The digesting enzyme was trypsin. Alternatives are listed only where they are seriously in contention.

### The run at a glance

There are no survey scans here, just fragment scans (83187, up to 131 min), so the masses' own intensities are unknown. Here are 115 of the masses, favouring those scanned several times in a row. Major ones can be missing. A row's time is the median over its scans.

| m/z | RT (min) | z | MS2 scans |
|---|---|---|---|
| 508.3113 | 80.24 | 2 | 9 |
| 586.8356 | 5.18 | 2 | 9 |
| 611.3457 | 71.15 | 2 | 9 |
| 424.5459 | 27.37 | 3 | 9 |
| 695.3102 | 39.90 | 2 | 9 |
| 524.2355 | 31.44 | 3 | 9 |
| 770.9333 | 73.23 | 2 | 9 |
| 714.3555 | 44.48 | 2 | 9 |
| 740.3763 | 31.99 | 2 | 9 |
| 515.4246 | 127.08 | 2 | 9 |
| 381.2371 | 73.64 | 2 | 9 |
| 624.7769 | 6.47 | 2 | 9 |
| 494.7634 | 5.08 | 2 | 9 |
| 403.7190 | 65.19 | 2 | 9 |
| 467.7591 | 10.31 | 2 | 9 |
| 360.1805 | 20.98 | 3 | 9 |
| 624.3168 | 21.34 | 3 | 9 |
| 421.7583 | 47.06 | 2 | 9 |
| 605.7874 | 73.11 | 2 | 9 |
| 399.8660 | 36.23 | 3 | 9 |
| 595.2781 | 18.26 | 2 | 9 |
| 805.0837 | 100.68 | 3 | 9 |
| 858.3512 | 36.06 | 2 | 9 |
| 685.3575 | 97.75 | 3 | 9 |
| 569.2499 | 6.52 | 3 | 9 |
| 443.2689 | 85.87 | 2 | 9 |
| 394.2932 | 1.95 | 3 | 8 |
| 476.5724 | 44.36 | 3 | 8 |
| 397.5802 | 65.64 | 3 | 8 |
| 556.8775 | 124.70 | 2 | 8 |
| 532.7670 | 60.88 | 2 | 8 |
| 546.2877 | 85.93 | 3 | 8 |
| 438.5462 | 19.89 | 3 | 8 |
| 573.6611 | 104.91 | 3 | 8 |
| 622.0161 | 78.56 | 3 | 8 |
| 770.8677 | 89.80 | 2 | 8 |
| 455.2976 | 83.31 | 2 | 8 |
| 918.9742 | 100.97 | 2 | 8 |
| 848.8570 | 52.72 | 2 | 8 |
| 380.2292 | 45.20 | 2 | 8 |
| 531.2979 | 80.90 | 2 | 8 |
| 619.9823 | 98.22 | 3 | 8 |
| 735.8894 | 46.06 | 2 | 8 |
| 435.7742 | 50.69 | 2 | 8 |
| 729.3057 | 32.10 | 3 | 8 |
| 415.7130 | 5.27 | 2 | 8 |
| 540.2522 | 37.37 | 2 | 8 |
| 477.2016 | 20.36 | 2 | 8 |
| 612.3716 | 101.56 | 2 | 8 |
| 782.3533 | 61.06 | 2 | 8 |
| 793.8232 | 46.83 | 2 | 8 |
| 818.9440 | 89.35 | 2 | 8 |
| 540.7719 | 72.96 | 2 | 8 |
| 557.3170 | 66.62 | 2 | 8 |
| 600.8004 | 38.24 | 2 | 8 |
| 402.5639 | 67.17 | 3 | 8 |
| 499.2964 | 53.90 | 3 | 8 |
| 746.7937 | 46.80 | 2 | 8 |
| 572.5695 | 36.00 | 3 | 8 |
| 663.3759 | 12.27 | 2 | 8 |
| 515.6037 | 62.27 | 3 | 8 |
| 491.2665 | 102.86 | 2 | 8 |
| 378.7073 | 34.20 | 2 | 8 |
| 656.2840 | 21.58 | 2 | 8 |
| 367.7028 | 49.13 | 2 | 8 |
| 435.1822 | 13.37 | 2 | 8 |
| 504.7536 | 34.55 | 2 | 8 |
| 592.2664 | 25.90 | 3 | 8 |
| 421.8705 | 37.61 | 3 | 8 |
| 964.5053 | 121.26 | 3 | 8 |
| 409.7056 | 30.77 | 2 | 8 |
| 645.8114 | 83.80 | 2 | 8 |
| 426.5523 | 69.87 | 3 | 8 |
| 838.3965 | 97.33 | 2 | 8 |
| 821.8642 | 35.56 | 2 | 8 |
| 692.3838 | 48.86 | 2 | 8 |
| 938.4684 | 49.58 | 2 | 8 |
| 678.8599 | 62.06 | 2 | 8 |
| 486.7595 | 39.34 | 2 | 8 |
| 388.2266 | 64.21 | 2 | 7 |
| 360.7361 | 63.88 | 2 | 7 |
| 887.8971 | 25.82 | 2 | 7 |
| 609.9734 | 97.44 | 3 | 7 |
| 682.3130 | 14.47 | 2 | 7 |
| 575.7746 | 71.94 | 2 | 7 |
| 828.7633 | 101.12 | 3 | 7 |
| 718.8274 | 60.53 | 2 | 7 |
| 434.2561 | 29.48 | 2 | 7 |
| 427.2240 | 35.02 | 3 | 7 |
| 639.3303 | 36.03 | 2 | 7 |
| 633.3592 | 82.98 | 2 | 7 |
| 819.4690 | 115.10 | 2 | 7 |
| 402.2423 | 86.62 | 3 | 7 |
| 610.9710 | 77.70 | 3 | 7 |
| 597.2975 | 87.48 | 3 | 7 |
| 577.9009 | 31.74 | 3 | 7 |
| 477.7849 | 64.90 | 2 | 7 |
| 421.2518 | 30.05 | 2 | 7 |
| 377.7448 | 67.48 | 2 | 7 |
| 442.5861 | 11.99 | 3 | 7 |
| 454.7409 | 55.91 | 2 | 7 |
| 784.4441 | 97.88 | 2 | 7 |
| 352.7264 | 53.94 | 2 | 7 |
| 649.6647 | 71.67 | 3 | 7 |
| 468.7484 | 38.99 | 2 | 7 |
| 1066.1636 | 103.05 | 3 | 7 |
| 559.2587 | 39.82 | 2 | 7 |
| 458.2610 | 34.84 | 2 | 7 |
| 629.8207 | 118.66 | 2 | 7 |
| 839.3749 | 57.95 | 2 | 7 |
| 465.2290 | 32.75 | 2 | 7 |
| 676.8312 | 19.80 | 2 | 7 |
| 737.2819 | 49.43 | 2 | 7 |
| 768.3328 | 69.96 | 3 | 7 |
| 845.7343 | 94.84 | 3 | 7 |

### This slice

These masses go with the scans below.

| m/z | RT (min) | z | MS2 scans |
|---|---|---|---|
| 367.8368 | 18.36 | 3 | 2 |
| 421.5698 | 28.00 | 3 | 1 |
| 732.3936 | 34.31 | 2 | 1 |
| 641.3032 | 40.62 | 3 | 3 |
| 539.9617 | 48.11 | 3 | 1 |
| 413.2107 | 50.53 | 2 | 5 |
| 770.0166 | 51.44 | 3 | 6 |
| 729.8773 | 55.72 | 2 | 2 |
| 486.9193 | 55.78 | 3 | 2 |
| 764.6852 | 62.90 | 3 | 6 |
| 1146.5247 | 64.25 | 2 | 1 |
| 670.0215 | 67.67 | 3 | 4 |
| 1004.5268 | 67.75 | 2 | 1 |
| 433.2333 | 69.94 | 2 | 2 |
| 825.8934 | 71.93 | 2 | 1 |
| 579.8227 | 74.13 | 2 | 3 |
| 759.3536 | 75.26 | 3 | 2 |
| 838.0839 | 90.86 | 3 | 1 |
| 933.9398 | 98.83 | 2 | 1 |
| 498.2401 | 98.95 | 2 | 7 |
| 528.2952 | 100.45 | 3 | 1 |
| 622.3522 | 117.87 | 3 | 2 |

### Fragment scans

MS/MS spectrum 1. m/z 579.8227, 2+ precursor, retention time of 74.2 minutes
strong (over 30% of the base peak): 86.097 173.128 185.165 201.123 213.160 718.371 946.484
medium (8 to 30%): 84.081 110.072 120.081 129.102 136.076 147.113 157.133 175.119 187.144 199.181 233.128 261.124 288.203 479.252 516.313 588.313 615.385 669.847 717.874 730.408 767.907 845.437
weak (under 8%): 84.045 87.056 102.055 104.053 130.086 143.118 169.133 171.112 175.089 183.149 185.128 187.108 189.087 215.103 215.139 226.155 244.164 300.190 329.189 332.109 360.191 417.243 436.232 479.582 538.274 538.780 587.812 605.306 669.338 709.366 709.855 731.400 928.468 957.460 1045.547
What each peak is:
175.12  y(1) +R
288.20  y(2) +I
417.24  y(3) +E
516.31  y(4) +V
615.39  y(5) +V
730.41  y(6) +D
845.44  y(7) +D
946.48  y(8) +T
1045.55  y(9) +V
213.16  b(2) +LV
928.47  y(8)-H2O
185.17  a(2)
173.13  VT-CO internal
187.11  DV-CO internal
201.12  VT internal
215.10  DV internal
332.11  TDD internal
84.05  E-H2O immonium
86.10  L/I immonium
102.06  E immonium
Proposed sequence: LVTDDVVEIR (confidence 99%)

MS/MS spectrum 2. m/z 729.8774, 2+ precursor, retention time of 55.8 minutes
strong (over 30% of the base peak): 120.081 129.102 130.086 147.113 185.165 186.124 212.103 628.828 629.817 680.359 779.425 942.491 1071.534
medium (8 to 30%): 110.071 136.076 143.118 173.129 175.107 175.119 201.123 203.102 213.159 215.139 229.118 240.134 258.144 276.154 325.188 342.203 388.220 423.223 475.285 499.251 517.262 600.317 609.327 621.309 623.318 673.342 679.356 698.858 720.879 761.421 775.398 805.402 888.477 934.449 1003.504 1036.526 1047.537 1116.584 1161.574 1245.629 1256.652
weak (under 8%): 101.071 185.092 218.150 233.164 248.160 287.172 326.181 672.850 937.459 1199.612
What each peak is:
147.11  y(1) +K
276.15  y(2) +E
423.22  y(3) +F
609.33  y(5) +SV
680.36  y(6) +A
779.43  y(7) +V
942.49  y(8) +Y
1071.53  y(9) +E
600.32  y(10) 2+ +K
1256.65  y(11) +G
628.83  y(11) 2+
679.36  y(12) 2+ +T
203.10  b(2) +TT
388.22  b(4) +GK
517.26  b(5) +E
937.46  b(9)
1036.53  b(10) +V
129.10  y(1)-H2O
130.09  y(1)-NH3
258.14  y(2)-H2O
761.42  y(7)-H2O
185.09  b(2)-H2O
499.25  b(5)-H2O
175.11  a(2)
186.12  GK internal
287.17  TGK internal
120.08  F immonium
136.08  Y immonium
Proposed sequence: TTGKEYVASVFEK (confidence 99%)

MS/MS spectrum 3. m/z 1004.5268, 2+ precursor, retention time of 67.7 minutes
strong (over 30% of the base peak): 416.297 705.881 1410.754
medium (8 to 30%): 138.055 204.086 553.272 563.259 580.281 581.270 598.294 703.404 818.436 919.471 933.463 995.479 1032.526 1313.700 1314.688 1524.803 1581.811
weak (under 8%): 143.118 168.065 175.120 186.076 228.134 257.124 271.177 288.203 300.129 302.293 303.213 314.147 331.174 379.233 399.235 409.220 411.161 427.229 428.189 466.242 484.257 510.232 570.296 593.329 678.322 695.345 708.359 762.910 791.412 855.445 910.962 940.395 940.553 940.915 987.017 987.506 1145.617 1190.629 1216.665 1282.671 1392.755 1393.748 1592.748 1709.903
What each peak is:
303.21  y(2) +RK
416.30  y(3) +I
703.40  y(6) +TAD
818.44  y(7) +D
933.46  y(8) +D
1032.53  y(9) +V
1145.62  y(10) +L
1216.67  y(11) +A
1313.70  y(12) +P
1410.75  y(13) +P
705.88  y(13) 2+
1524.80  y(14) +N
762.91  y(14) 2+
1581.81  y(15) +G
791.41  y(15) 2+
1709.90  y(17) +GA
855.45  y(17) 2+
919.47  y(19) 2+ +GA
228.13  b(3) +GIG
427.23  b(6) +AGA
484.26  b(7) +G
598.29  b(8) +N
695.35  b(9) +P
1190.63  b(14)
1592.75  b(18)
1392.76  y(13)-H2O
1393.75  y(13)-NH3
910.96  y(19)-NH3 2+
409.22  b(6)-H2O
466.24  b(7)-H2O
580.28  b(8)-H2O
581.27  b(8)-NH3
678.32  b(9)-NH3
143.12  a(2)
399.24  a(6)
570.30  a(8)
257.12  GAGA internal
300.13  GAGN internal
379.23  PPAL internal
593.33  PPALVD internal
Proposed sequence: GIGAGAGNPPALVDDTADIRK (confidence 99%)

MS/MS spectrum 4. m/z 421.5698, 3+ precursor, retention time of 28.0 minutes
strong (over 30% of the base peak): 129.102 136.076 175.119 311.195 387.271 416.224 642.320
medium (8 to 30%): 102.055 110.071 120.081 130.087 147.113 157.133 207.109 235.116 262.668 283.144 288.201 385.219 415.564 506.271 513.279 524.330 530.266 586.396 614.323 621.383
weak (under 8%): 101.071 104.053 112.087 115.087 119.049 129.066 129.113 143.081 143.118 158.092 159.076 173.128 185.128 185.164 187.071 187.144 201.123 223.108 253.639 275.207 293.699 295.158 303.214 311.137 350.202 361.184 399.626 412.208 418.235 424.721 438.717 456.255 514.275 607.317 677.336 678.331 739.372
What each peak is:
175.12  y(1) +R
288.20  y(2) +I
387.27  y(3) +V
524.33  y(4) +H
262.67  y(4) 2+
621.38  y(5) +P
311.20  y(5) 2+
385.22  b(3) +RLD
456.26  b(4) +A
513.28  b(5) +G
642.32  b(6) +E
739.37  b(7) +P
438.72  b(8) 2+ +H
158.09  y(1)-NH3
361.18  b(7)-H2O 2+
129.11  a(1)
614.32  a(6)
415.56  precursor-H2O 3+
102.06  E immonium
110.07  H immonium
112.09  R-NH3 immonium
Proposed sequence: RLDAGEPHVIR (confidence 99%)

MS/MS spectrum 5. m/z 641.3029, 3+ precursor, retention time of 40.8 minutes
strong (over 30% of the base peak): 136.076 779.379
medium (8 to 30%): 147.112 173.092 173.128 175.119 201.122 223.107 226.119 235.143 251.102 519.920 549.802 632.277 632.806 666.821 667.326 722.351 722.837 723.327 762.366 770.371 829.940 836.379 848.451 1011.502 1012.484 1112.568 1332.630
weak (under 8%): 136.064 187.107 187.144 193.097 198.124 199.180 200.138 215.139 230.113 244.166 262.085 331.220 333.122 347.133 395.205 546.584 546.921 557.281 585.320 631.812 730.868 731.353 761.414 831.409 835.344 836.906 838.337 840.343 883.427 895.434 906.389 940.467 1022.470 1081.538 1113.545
What each peak is:
175.12  y(1) +R
761.41  y(6)
848.45  y(7) +S
1011.50  y(8) +Y
1112.57  y(9) +T
1332.63  y(11) +GY
666.82  y(11) 2+
730.87  y(12) 2+ +Q
779.38  y(13) 2+ +P
519.92  y(13) 3+
251.10  b(2) +YS
831.41  y(7)-NH3
722.35  y(12)-NH3 2+
770.37  y(13)-H2O 2+
347.13  b(3)-H2O
223.11  a(2)
173.13  TV-CO internal
198.12  PQ-CO internal
201.12  TV internal
226.12  PQ internal
136.08  Y immonium
667.33  y(11) 2+ isotope
Proposed sequence: YSNPQGYTYSEETVKR (confidence 99%)

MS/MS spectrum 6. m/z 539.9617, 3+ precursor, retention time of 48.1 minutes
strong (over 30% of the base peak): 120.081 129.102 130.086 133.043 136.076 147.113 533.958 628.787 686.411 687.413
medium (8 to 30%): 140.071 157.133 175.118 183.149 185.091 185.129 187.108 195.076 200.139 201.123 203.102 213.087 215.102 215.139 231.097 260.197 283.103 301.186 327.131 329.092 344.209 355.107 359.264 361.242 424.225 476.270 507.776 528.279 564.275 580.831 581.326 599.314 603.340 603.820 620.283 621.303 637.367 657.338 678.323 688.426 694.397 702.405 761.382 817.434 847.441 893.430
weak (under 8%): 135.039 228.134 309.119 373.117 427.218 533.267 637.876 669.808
What each peak is:
147.11  y(1) +K
260.20  y(2) +L
359.26  y(3) +V
603.34  y(5) +ED
702.41  y(6) +V
817.43  y(7) +D
580.83  y(10) 2+ +SKK
637.37  y(11) 2+ +L
694.40  y(12) 2+ +N
231.10  b(2) +ET
129.10  y(1)-H2O
130.09  y(1)-NH3
213.09  b(2)-H2O
327.13  b(3)-H2O
564.28  b(10)-NH3 2+
621.30  b(11)-H2O 2+
203.10  a(2)
533.96  precursor-H2O 3+
Proposed sequence: ETNLSKKDVEDVLK (confidence 99%)

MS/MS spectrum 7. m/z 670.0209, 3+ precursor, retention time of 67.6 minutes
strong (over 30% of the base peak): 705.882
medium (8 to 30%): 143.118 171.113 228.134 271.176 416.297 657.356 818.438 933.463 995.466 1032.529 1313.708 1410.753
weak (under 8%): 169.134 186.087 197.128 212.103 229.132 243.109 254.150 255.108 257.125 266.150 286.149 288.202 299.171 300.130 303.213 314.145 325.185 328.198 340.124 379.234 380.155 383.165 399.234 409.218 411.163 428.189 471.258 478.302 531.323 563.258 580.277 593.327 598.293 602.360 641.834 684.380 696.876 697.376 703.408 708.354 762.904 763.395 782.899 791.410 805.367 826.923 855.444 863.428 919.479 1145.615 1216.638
The same neutral mass as scan 3, in a different charge state and at about the same time. Recurring here: that scan's y(10), y(12), y(13), y(13) 2+, y(14) 2+, y(15) 2+, y(17) 2+ and y(19) 2+.
What each peak is:
303.21  y(2) +RK
416.30  y(3) +I
531.32  y(4) +D
602.36  y(5) +A
703.41  y(6) +T
818.44  y(7) +D
933.46  y(8) +D
1032.53  y(9) +V
1145.62  y(10) +L
1313.71  y(12) +PA
657.36  y(12) 2+
1410.75  y(13) +P
705.88  y(13) 2+
762.90  y(14) 2+ +N
791.41  y(15) 2+ +G
855.44  y(17) 2+ +GA
919.48  y(19) 2+ +GA
171.11  b(2) +GI
228.13  b(3) +G
299.17  b(4) +A
598.29  b(8)
863.43  b(11) +PPA
696.88  y(13)-H2O 2+
697.38  y(13)-NH3 2+
782.90  y(15)-NH3 2+
409.22  b(6)-H2O
580.28  b(8)-H2O
143.12  a(2)
271.18  a(4)
186.09  GAG internal
212.10  NP internal
243.11  AGN internal
257.13  GAGA internal
266.15  PPA internal
300.13  GAGN internal
379.23  PPAL internal
478.30  PPALV internal
593.33  PPALVD internal
Proposed sequence: GIGAGAGNPPALVDDTADIRK (confidence 99%)

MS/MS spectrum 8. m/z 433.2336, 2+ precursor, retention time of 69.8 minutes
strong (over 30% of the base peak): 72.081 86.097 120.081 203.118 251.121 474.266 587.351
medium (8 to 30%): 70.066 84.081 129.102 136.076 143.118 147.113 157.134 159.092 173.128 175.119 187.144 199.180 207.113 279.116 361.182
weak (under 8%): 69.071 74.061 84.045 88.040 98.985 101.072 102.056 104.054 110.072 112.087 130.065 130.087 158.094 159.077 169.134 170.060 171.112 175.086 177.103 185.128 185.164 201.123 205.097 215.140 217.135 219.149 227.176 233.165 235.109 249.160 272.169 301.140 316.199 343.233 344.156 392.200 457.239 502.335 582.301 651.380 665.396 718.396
What each peak is:
175.12  y(1) +R
361.18  y(3) +GE
474.27  y(4) +I
587.35  y(5) +I
718.40  y(6) +M
279.12  b(2) +FM
392.20  b(3) +I
158.09  y(1)-NH3
344.16  y(3)-NH3
457.24  y(4)-NH3
251.12  a(2)
143.12  IG-CO internal
171.11  IG internal
199.18  II-CO internal
227.18  II internal
84.05  E-H2O immonium
86.10  L/I immonium
102.06  E immonium
104.05  M immonium
112.09  R-NH3 immonium
120.08  F immonium
Proposed sequence: FMIIGER (confidence 98%)

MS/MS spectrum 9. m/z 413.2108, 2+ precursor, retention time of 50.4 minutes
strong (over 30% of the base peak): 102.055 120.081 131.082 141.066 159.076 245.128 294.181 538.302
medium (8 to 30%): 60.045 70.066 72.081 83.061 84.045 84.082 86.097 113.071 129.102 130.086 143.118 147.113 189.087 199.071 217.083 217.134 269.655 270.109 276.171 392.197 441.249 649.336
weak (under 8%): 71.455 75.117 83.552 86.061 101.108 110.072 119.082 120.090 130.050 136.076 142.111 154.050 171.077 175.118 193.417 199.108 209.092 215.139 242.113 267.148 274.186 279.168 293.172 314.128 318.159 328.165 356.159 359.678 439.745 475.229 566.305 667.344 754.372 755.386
What each peak is:
147.11  y(1) +K
294.18  y(2) +F
441.25  y(3) +F
538.30  y(4) +P
269.66  y(4) 2+
667.34  y(5) +E
754.37  y(6) +S
159.08  b(2) +AS
129.10  y(1)-H2O
130.09  y(1)-NH3
276.17  y(2)-H2O
649.34  y(5)-H2O
141.07  b(2)-H2O
270.11  b(3)-H2O
131.08  a(2)
189.09  SE-CO internal
199.07  SE-H2O internal
217.08  SE internal
217.13  PF-CO internal
245.13  PF internal
392.20  PFF internal
60.05  S immonium
70.07  P immonium
84.05  E-H2O immonium
84.08  K-NH3 immonium
101.11  K immonium
102.06  E immonium
120.08  F immonium
Proposed sequence: ASEPFFK (confidence 95%)

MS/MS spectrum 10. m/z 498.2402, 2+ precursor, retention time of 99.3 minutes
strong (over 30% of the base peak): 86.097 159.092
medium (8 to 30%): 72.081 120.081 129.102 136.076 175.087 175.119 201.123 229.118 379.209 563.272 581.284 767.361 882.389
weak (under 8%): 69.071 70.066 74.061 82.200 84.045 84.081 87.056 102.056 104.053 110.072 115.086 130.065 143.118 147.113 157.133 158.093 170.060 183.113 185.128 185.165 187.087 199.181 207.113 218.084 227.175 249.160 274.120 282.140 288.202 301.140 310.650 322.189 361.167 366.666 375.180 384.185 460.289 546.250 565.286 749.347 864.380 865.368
What each peak is: -
Proposed sequence: unknown

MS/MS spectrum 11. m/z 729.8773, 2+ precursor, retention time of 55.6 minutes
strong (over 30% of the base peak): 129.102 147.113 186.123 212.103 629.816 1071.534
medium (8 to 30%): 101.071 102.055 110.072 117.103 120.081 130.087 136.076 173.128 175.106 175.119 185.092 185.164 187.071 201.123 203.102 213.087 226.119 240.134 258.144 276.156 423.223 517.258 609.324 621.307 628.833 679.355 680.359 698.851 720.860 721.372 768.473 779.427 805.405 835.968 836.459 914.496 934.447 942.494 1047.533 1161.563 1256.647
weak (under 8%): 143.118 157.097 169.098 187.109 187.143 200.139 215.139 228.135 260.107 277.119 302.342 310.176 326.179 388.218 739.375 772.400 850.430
The same precursor as scan 2 and at about the same time. Shared peaks include that scan's y(5), y(6), y(7), y(8), y(9), y(11), y(11) 2+ and y(12) 2+.
What each peak is:
147.11  y(1) +K
276.16  y(2) +E
423.22  y(3) +F
609.32  y(5) +SV
680.36  y(6) +A
779.43  y(7) +V
942.49  y(8) +Y
1071.53  y(9) +E
1256.65  y(11) +GK
628.83  y(11) 2+
679.36  y(12) 2+ +T
203.10  b(2) +TT
388.22  b(4) +GK
517.26  b(5) +E
850.43  b(8) +YVA
129.10  y(1)-H2O
130.09  y(1)-NH3
258.14  y(2)-H2O
185.09  b(2)-H2O
175.11  a(2)
721.37  precursor-NH3 2+
169.10  SV-H2O internal
186.12  GK internal
187.11  SV internal
277.12  FE internal
102.06  E immonium
120.08  F immonium
136.08  Y immonium
Proposed sequence: TTGKEYVASVFEK (confidence 99%)

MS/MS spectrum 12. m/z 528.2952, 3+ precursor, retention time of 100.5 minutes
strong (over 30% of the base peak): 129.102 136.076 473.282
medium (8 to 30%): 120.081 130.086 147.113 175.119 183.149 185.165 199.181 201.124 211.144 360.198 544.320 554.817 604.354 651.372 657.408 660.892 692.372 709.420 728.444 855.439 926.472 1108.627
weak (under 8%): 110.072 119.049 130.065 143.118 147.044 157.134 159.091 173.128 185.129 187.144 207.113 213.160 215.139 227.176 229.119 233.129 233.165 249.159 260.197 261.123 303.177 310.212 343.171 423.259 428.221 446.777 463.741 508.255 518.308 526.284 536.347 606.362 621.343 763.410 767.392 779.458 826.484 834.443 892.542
What each peak is: -
Proposed sequence: no confident match

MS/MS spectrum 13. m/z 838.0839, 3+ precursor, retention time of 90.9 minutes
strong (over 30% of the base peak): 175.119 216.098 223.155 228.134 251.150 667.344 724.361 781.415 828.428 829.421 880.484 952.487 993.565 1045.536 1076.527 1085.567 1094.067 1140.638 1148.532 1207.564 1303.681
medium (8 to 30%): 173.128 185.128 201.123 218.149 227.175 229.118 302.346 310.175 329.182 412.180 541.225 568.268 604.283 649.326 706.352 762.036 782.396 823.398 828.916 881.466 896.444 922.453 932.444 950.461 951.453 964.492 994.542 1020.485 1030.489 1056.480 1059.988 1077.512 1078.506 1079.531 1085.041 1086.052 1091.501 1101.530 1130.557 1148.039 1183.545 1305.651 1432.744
What each peak is:
310.18  y(2) +YK
781.42  y(6)
880.48  y(7) +V
993.57  y(8) +L
1140.64  y(9) +F
1303.68  y(10) +Y
1432.74  y(11) +E
922.45  y(15) 2+
1130.56  y(19) 2+
251.15  b(2) +HI
568.27  b(5) +DTT
667.34  b(6) +V
724.36  b(7) +G
950.46  b(9) +PE
1078.51  b(10) +Q
1207.56  b(11) +E
604.28  b(11) 2+
649.33  b(6)-H2O
706.35  b(7)-H2O
932.44  b(9)-H2O
223.16  a(2)
412.18  GPEQ internal
Proposed sequence: HIDTTVGPEQEYFLVDKDLYK as its M+2 isotope (confidence 99%)

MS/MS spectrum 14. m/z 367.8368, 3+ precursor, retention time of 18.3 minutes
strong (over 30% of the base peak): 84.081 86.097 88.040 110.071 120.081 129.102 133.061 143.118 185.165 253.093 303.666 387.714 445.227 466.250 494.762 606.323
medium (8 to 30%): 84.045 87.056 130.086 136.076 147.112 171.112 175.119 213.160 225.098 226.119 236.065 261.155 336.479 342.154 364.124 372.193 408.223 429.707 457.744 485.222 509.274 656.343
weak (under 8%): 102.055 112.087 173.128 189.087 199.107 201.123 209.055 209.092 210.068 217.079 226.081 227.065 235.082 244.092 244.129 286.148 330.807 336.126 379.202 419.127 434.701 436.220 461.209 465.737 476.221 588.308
What each peak is:
147.11  y(1) +K
261.16  y(2) +N
408.22  y(3) +F
509.27  y(4) +T
606.32  y(5) +P
303.67  y(5) 2+
372.19  y(6) 2+ +H
429.71  y(7) 2+ +D
244.09  b(2) +DQ
129.10  y(1)-H2O
130.09  y(1)-NH3
244.13  y(2)-NH3
588.31  y(5)-H2O
485.22  y(8)-NH3 2+
226.08  b(2)-H2O
227.07  b(2)-NH3
88.04  a(1)
84.05  Q-NH3 immonium
84.08  K-NH3 immonium
87.06  N immonium
110.07  H immonium
120.08  F immonium
Proposed sequence: DQDHPTFNK (confidence 99%)

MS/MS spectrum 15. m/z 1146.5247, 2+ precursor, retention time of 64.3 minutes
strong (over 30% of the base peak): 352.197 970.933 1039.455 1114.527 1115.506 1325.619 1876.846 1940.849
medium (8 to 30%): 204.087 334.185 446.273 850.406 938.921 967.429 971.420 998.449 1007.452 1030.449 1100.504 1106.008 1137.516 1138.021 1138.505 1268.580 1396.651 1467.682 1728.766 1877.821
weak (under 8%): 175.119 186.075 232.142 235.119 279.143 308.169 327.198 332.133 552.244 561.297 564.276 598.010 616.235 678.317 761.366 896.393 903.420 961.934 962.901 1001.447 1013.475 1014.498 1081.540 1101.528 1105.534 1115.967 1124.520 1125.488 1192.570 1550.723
What each peak is:
175.12  y(1) +R
232.14  y(2) +G
446.27  y(4) +TL
561.30  y(5) +D
850.41  y(8) +GMT
1013.48  y(9) +Y
1100.50  y(10) +S
1268.58  y(12) +PA
1325.62  y(13) +G
1396.65  y(14) +A
1467.68  y(15) +A
1728.77  y(17) +NM(ox)
1940.85  y(19) +PD
970.93  y(19) 2+
1039.46  y(20) 2+ +H
352.20  b(3) +TLH
564.28  b(5) +PD
678.32  b(6) +N
896.39  b(8) +M(ox)A
967.43  b(9) +A
1550.72  y(16)-CH4SO
1876.85  y(19)-CH4SO
938.92  y(19)-CH4SO 2+
961.93  y(19)-H2O 2+
1007.45  y(20)-CH4SO 2+
1030.45  y(20)-H2O 2+
334.19  b(3)-H2O
552.24  b(11)-H2O 2+
1114.53  precursor-CH4SO 2+
1137.52  precursor-H2O 2+
1138.02  precursor-NH3 2+
235.12  HP internal
616.24  PDNM(ox)AA internal
Proposed sequence: TLHPDNM(ox)AAGPASYGMTDTLGR (confidence 99%)

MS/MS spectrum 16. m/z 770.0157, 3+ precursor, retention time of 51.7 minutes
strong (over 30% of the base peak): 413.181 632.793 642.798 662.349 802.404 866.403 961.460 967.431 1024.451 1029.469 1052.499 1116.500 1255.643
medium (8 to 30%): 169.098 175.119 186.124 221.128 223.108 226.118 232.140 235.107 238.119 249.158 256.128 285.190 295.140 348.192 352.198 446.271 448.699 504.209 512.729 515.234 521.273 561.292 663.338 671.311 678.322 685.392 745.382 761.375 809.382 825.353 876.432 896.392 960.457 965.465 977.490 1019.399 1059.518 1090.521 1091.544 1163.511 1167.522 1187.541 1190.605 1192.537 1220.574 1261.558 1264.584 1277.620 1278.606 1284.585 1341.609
Relative to scan 15, this peptide measures about 15.99 Da heavier. The peaks in common include scan 15's b(3), b(6), b(8), b(9), y(1), y(2) and y(4). Moved by the same mass: scan 15's y(8) to 866.40, y(9) to 1029.47, y(10) to 1116.50, y(12) to 1284.59, y(13) to 1341.61.
What each peak is:
175.12  y(1) +R
232.14  y(2) +G
446.27  y(4) +TL
662.35  y(6) +TD
809.38  y(7) +M(ox)
866.40  y(8) +G
1029.47  y(9) +Y
515.23  y(9) 2+
1116.50  y(10) +S
1187.54  y(11) +A
1284.59  y(12) +P
642.80  y(12) 2+
1341.61  y(13) +G
671.31  y(13) 2+
352.20  b(3) +TLH
678.32  b(6) +PDN
825.35  b(7) +M(ox)
413.18  b(7) 2+
896.39  b(8) +A
448.70  b(8) 2+
967.43  b(9) +A
1024.45  b(10) +G
512.73  b(10) 2+
1192.54  b(12) +PA
745.38  y(7)-CH4SO
802.40  y(8)-CH4SO
965.47  y(9)-CH4SO
1052.50  y(10)-CH4SO
1277.62  y(13)-CH4SO
960.46  b(10)-CH4SO
1261.56  b(13)-H2O
169.10  PA internal
226.12  AGP internal
238.12  PAS-H2O internal
256.13  PAS internal
Proposed sequence: TLHPDNM(ox)AAGPASYGM(ox)TDTLGR (confidence 99%)

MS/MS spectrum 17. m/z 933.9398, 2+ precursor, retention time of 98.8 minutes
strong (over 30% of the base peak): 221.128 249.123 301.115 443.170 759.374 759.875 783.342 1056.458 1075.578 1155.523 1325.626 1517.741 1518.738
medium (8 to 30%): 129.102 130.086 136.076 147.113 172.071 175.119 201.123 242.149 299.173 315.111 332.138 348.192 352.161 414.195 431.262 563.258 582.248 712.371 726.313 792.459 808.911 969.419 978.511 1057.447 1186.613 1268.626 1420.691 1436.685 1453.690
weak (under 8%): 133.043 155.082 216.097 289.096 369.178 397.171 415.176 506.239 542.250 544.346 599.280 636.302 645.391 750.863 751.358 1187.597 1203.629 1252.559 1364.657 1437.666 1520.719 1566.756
What each peak is:
147.11  y(1) +K
506.24  y(4) +C(cam)AQ
563.26  y(5) +G
726.31  y(6) +Y
783.34  y(7) +G
969.42  y(8) +W
1056.46  y(9) +S
1155.52  y(10) +V
1268.63  y(11) +I
1325.63  y(12) +G
1453.69  y(13) +Q
1566.76  y(14) +L
172.07  b(2) +NG
301.12  b(3) +E
414.20  b(4) +L
542.25  b(5) +Q
599.28  b(6) +G
712.37  b(7) +I
129.10  y(1)-H2O
130.09  y(1)-NH3
1436.69  y(13)-NH3
397.17  b(4)-NH3
582.25  b(6)-NH3
289.10  GC(cam)A internal
299.17  LQG internal
133.04  C(cam) immonium
136.08  Y immonium
Proposed sequence: NGELQGIVSWGYGC(cam)AQK (confidence 99%)

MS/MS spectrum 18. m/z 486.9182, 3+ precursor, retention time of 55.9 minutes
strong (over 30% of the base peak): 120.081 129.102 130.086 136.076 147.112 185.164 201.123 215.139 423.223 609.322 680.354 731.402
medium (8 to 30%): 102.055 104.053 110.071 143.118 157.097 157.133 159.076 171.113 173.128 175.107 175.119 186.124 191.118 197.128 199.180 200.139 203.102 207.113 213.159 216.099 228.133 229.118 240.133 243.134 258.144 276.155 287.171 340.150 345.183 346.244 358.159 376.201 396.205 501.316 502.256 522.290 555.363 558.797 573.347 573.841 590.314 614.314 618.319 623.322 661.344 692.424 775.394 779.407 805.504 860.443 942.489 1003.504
Same neutral mass as scan 11, in a different charge state and at about the same time. The peaks in common include that scan's b(2), y(1), y(2), y(3), y(5), y(6) and y(8).
What each peak is:
147.11  y(1) +K
276.16  y(2) +E
423.22  y(3) +F
522.29  y(4) +V
609.32  y(5) +S
680.35  y(6) +A
942.49  y(8) +YV
203.10  b(2) +TT
129.10  y(1)-H2O
130.09  y(1)-NH3
258.14  y(2)-H2O
175.11  a(2)
287.17  TGK internal
102.06  E immonium
120.08  F immonium
136.08  Y immonium
Proposed sequence: TTGKEYVASVFEK (confidence 90%)

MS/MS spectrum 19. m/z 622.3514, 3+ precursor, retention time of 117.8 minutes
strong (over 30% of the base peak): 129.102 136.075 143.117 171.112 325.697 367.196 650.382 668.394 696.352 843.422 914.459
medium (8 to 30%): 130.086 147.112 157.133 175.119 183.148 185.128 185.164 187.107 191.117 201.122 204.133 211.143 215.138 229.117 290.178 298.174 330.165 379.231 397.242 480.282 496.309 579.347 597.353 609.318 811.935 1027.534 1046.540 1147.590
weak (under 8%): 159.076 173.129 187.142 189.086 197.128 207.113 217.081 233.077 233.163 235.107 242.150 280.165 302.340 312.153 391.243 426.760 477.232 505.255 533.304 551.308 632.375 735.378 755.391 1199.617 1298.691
What each peak is:
147.11  y(1) +K
204.13  y(2) +G
367.20  y(3) +Y
480.28  y(4) +L
609.32  y(5) +E
696.35  y(6) +S
843.42  y(7) +F
914.46  y(8) +A
1027.53  y(9) +I
1199.62  y(11) +TA
1298.69  y(12) +V
171.11  b(2) +GI
129.10  y(1)-H2O
130.09  y(1)-NH3
187.11  y(2)-NH3
143.12  a(2)
157.13  AI-CO internal
173.13  LS-CO internal
183.15  IP-CO internal
185.13  AI internal
189.09  SE-CO internal
201.12  LS internal
207.11  FS-CO internal
211.14  IP internal
217.08  SE internal
235.11  FS internal
280.17  PLS-H2O internal
298.17  PLS internal
312.15  SEL-H2O internal
330.17  SEL internal
397.24  PLSV internal
477.23  FSEL internal
496.31  PLSVV internal
597.35  PLSVVT internal
136.08  Y immonium
Proposed sequence: GIPLSVVTAIAFSELYGK (confidence 99%)

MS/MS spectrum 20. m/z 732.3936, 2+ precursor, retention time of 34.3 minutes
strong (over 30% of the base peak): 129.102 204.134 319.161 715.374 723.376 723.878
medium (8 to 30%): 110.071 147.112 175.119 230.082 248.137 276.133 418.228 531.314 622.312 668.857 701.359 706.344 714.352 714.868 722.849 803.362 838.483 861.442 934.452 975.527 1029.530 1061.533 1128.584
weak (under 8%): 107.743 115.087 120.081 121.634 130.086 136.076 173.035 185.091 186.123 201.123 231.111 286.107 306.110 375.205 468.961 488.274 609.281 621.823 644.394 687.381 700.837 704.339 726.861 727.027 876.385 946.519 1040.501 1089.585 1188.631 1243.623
What each peak is:
147.11  y(1) +K
204.13  y(2) +G
319.16  y(3) +D
418.23  y(4) +V
531.31  y(5) +L
644.39  y(6) +I
838.48  y(8) +GH
975.53  y(9) +H
488.27  y(9) 2+
1089.59  y(10) +N
1188.63  y(11) +V
276.13  b(2) +QF
375.21  b(3) +V
129.10  y(1)-H2O
130.09  y(1)-NH3
186.12  y(2)-H2O
609.28  b(5)-NH3
803.36  b(7)-NH3
1029.53  b(9)-NH3
1128.58  b(10)-NH3
1243.62  b(11)-NH3
621.82  b(11)-H2O 2+
622.31  b(11)-NH3 2+
248.14  a(2)
723.38  precursor-H2O 2+
723.88  precursor-NH3 2+
110.07  H immonium
120.08  F immonium
Proposed sequence: QFVNHGHILVDGK (confidence 99%)

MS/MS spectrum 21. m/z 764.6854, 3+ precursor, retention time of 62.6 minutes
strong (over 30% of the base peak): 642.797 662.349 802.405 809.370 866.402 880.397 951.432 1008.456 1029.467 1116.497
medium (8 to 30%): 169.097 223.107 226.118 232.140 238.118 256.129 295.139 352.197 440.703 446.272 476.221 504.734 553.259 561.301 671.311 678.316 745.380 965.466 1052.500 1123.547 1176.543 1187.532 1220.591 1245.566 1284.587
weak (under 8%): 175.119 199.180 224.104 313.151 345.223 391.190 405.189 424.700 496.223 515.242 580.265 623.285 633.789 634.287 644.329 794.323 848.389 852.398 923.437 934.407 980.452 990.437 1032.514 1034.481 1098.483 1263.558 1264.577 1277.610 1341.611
Same neutral mass as scan 15, in a different charge state, but 2 min earlier. A modification may sit on another residue here, which would move the fragments between the two sites. The peaks in common include that scan's b(3), b(6), y(1), y(2), y(4) and y(5).
What each peak is:
175.12  y(1) +R
232.14  y(2) +G
345.22  y(3) +L
446.27  y(4) +T
561.30  y(5) +D
662.35  y(6) +T
866.40  y(8) +GM(ox)
1029.47  y(9) +Y
515.24  y(9) 2+
1116.50  y(10) +S
1187.53  y(11) +A
1284.59  y(12) +P
642.80  y(12) 2+
1341.61  y(13) +G
671.31  y(13) 2+
352.20  b(3) +TLH
678.32  b(6) +PDN
809.37  b(7) +M
405.19  b(7) 2+
880.40  b(8) +A
440.70  b(8) 2+
951.43  b(9) +A
476.22  b(9) 2+
1008.46  b(10) +G
504.73  b(10) 2+
553.26  b(11) 2+ +P
1176.54  b(12) +A
644.33  y(6)-H2O
745.38  y(7)-CH4SO
802.41  y(8)-CH4SO
848.39  y(8)-H2O
424.70  y(8)-H2O 2+
965.47  y(9)-CH4SO
1052.50  y(10)-CH4SO
1098.48  y(10)-H2O
1220.59  y(12)-CH4SO
633.79  y(12)-H2O 2+
634.29  y(12)-NH3 2+
1277.61  y(13)-CH4SO
934.41  b(9)-NH3
990.44  b(10)-H2O
496.22  b(10)-NH3 2+
580.27  b(12)-NH3 2+
1245.57  b(13)-H2O
623.29  b(13)-H2O 2+
852.40  a(8)
923.44  a(9)
169.10  PA internal
226.12  AGP internal
238.12  PAS-H2O internal
256.13  PAS internal
313.15  GPAS internal
Proposed sequence: TLHPDNMAAGPASYGM(ox)TDTLGR (confidence 99%)

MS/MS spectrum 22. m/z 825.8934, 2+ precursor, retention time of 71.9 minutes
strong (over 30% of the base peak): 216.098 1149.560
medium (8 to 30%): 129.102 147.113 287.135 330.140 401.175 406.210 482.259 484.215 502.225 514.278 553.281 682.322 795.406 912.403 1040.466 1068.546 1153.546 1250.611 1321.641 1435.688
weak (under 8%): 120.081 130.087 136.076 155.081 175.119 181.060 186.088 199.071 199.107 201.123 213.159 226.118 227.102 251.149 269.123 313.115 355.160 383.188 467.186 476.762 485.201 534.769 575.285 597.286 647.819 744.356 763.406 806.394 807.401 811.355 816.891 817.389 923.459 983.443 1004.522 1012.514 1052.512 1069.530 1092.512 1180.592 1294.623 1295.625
What each peak is:
147.11  y(1) +K
406.21  y(3) +C(cam)V
553.28  y(4) +F
682.32  y(5) +E
795.41  y(6) +L
923.46  y(7) +Q
1052.51  y(8) +E
1149.56  y(9) +P
575.29  y(9) 2+
1250.61  y(10) +T
1321.64  y(11) +A
1435.69  y(12) +N
216.10  b(2) +SQ
330.14  b(3) +N
401.18  b(4) +A
502.23  b(5) +T
129.10  y(1)-H2O
130.09  y(1)-NH3
199.07  b(2)-NH3
313.12  b(3)-NH3
484.22  b(5)-H2O
485.20  b(5)-NH3
816.89  precursor-H2O 2+
817.39  precursor-NH3 2+
186.09  NA internal
199.11  TP internal
227.10  PE internal
269.12  NAT-H2O internal
287.14  NAT internal
355.16  PEQ internal
597.29  PEQLE internal
744.36  PEQLEF internal
120.08  F immonium
Proposed sequence: SQNATPEQLEFC(cam)VK (confidence 99%)

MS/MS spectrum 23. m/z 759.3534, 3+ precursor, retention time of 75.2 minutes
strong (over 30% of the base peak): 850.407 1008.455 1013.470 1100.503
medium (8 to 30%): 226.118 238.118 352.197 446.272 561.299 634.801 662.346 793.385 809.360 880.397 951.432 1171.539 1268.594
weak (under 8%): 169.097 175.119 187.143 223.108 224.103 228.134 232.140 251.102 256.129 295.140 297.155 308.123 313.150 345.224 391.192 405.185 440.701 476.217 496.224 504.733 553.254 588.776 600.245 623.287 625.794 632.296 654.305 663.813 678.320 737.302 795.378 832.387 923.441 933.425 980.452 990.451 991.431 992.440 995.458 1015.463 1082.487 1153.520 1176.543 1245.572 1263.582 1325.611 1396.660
Relative to scan 21, this peptide measures about 16.00 Da lighter. Shared peaks include that scan's b(11) 2+, b(12), y(1), y(2), y(3), y(4), y(5) and y(6). Shifted by that mass: scan 21's y(8) to 850.41, y(9) to 1013.47, y(10) to 1100.50, y(11) to 1171.54, y(12) to 1268.59.
What each peak is:
175.12  y(1) +R
232.14  y(2) +G
345.22  y(3) +L
446.27  y(4) +T
561.30  y(5) +D
662.35  y(6) +T
793.39  y(7) +M
850.41  y(8) +G
1013.47  y(9) +Y
1100.50  y(10) +S
1171.54  y(11) +A
1268.59  y(12) +P
634.80  y(12) 2+
1325.61  y(13) +G
1396.66  y(14) +A
352.20  b(3) +TLH
678.32  b(6) +PDN
809.36  b(7) +M
405.19  b(7) 2+
880.40  b(8) +A
440.70  b(8) 2+
951.43  b(9) +A
476.22  b(9) 2+
1008.46  b(10) +G
504.73  b(10) 2+
553.25  b(11) 2+ +P
1176.54  b(12) +A
588.78  b(12) 2+
1263.58  b(13) +S
632.30  b(13) 2+
995.46  y(9)-H2O
1082.49  y(10)-H2O
1153.52  y(11)-H2O
625.79  y(12)-H2O 2+
654.31  y(13)-H2O 2+
933.43  b(9)-H2O
990.45  b(10)-H2O
991.43  b(10)-NH3
1245.57  b(13)-H2O
623.29  b(13)-H2O 2+
187.14  a(2)
923.44  a(9)
169.10  PA internal
223.11  SY-CO internal
226.12  AGP internal
238.12  PAS-H2O internal
251.10  SY internal
256.13  PAS internal
297.16  AAGP internal
308.12  SYG internal
313.15  GPAS internal
600.25  PDNMAA internal
992.44  b(10)-NH3 isotope
Proposed sequence: TLHPDNMAAGPASYGMTDTLGR (confidence 99%)

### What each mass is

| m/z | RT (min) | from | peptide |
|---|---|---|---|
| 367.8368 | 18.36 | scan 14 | DQDHPTFNK |
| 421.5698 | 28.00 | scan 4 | RLDAGEPHVIR |
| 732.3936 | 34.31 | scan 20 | QFVNHGHILVDGK |
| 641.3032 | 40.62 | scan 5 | YSNPQGYTYSEETVKR |
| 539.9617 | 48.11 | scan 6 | ETNLSKKDVEDVLK |
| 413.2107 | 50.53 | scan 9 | ASEPFFK |
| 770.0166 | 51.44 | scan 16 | TLHPDNM(ox)AAGPASYGM(ox)TDTLGR |
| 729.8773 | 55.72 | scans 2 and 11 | TTGKEYVASVFEK |
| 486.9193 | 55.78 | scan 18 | TTGKEYVASVFEK |
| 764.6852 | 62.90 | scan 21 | TLHPDNMAAGPASYGM(ox)TDTLGR |
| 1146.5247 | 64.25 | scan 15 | TLHPDNM(ox)AAGPASYGMTDTLGR |
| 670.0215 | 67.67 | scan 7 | GIGAGAGNPPALVDDTADIRK |
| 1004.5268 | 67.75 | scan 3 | GIGAGAGNPPALVDDTADIRK |
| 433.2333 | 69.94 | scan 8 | FMIIGER |
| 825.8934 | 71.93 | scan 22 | SQNATPEQLEFC(cam)VK |
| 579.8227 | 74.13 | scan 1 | LVTDDVVEIR |
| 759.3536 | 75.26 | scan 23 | TLHPDNMAAGPASYGMTDTLGR |
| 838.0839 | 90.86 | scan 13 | HIDTTVGPEQEYFLVDKDLYK as its M+2 isotope |
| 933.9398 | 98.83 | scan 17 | NGELQGIVSWGYGC(cam)AQK |
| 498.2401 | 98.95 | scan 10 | no label |
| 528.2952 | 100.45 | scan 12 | no label |
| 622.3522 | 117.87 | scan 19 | GIPLSVVTAIAFSELYGK |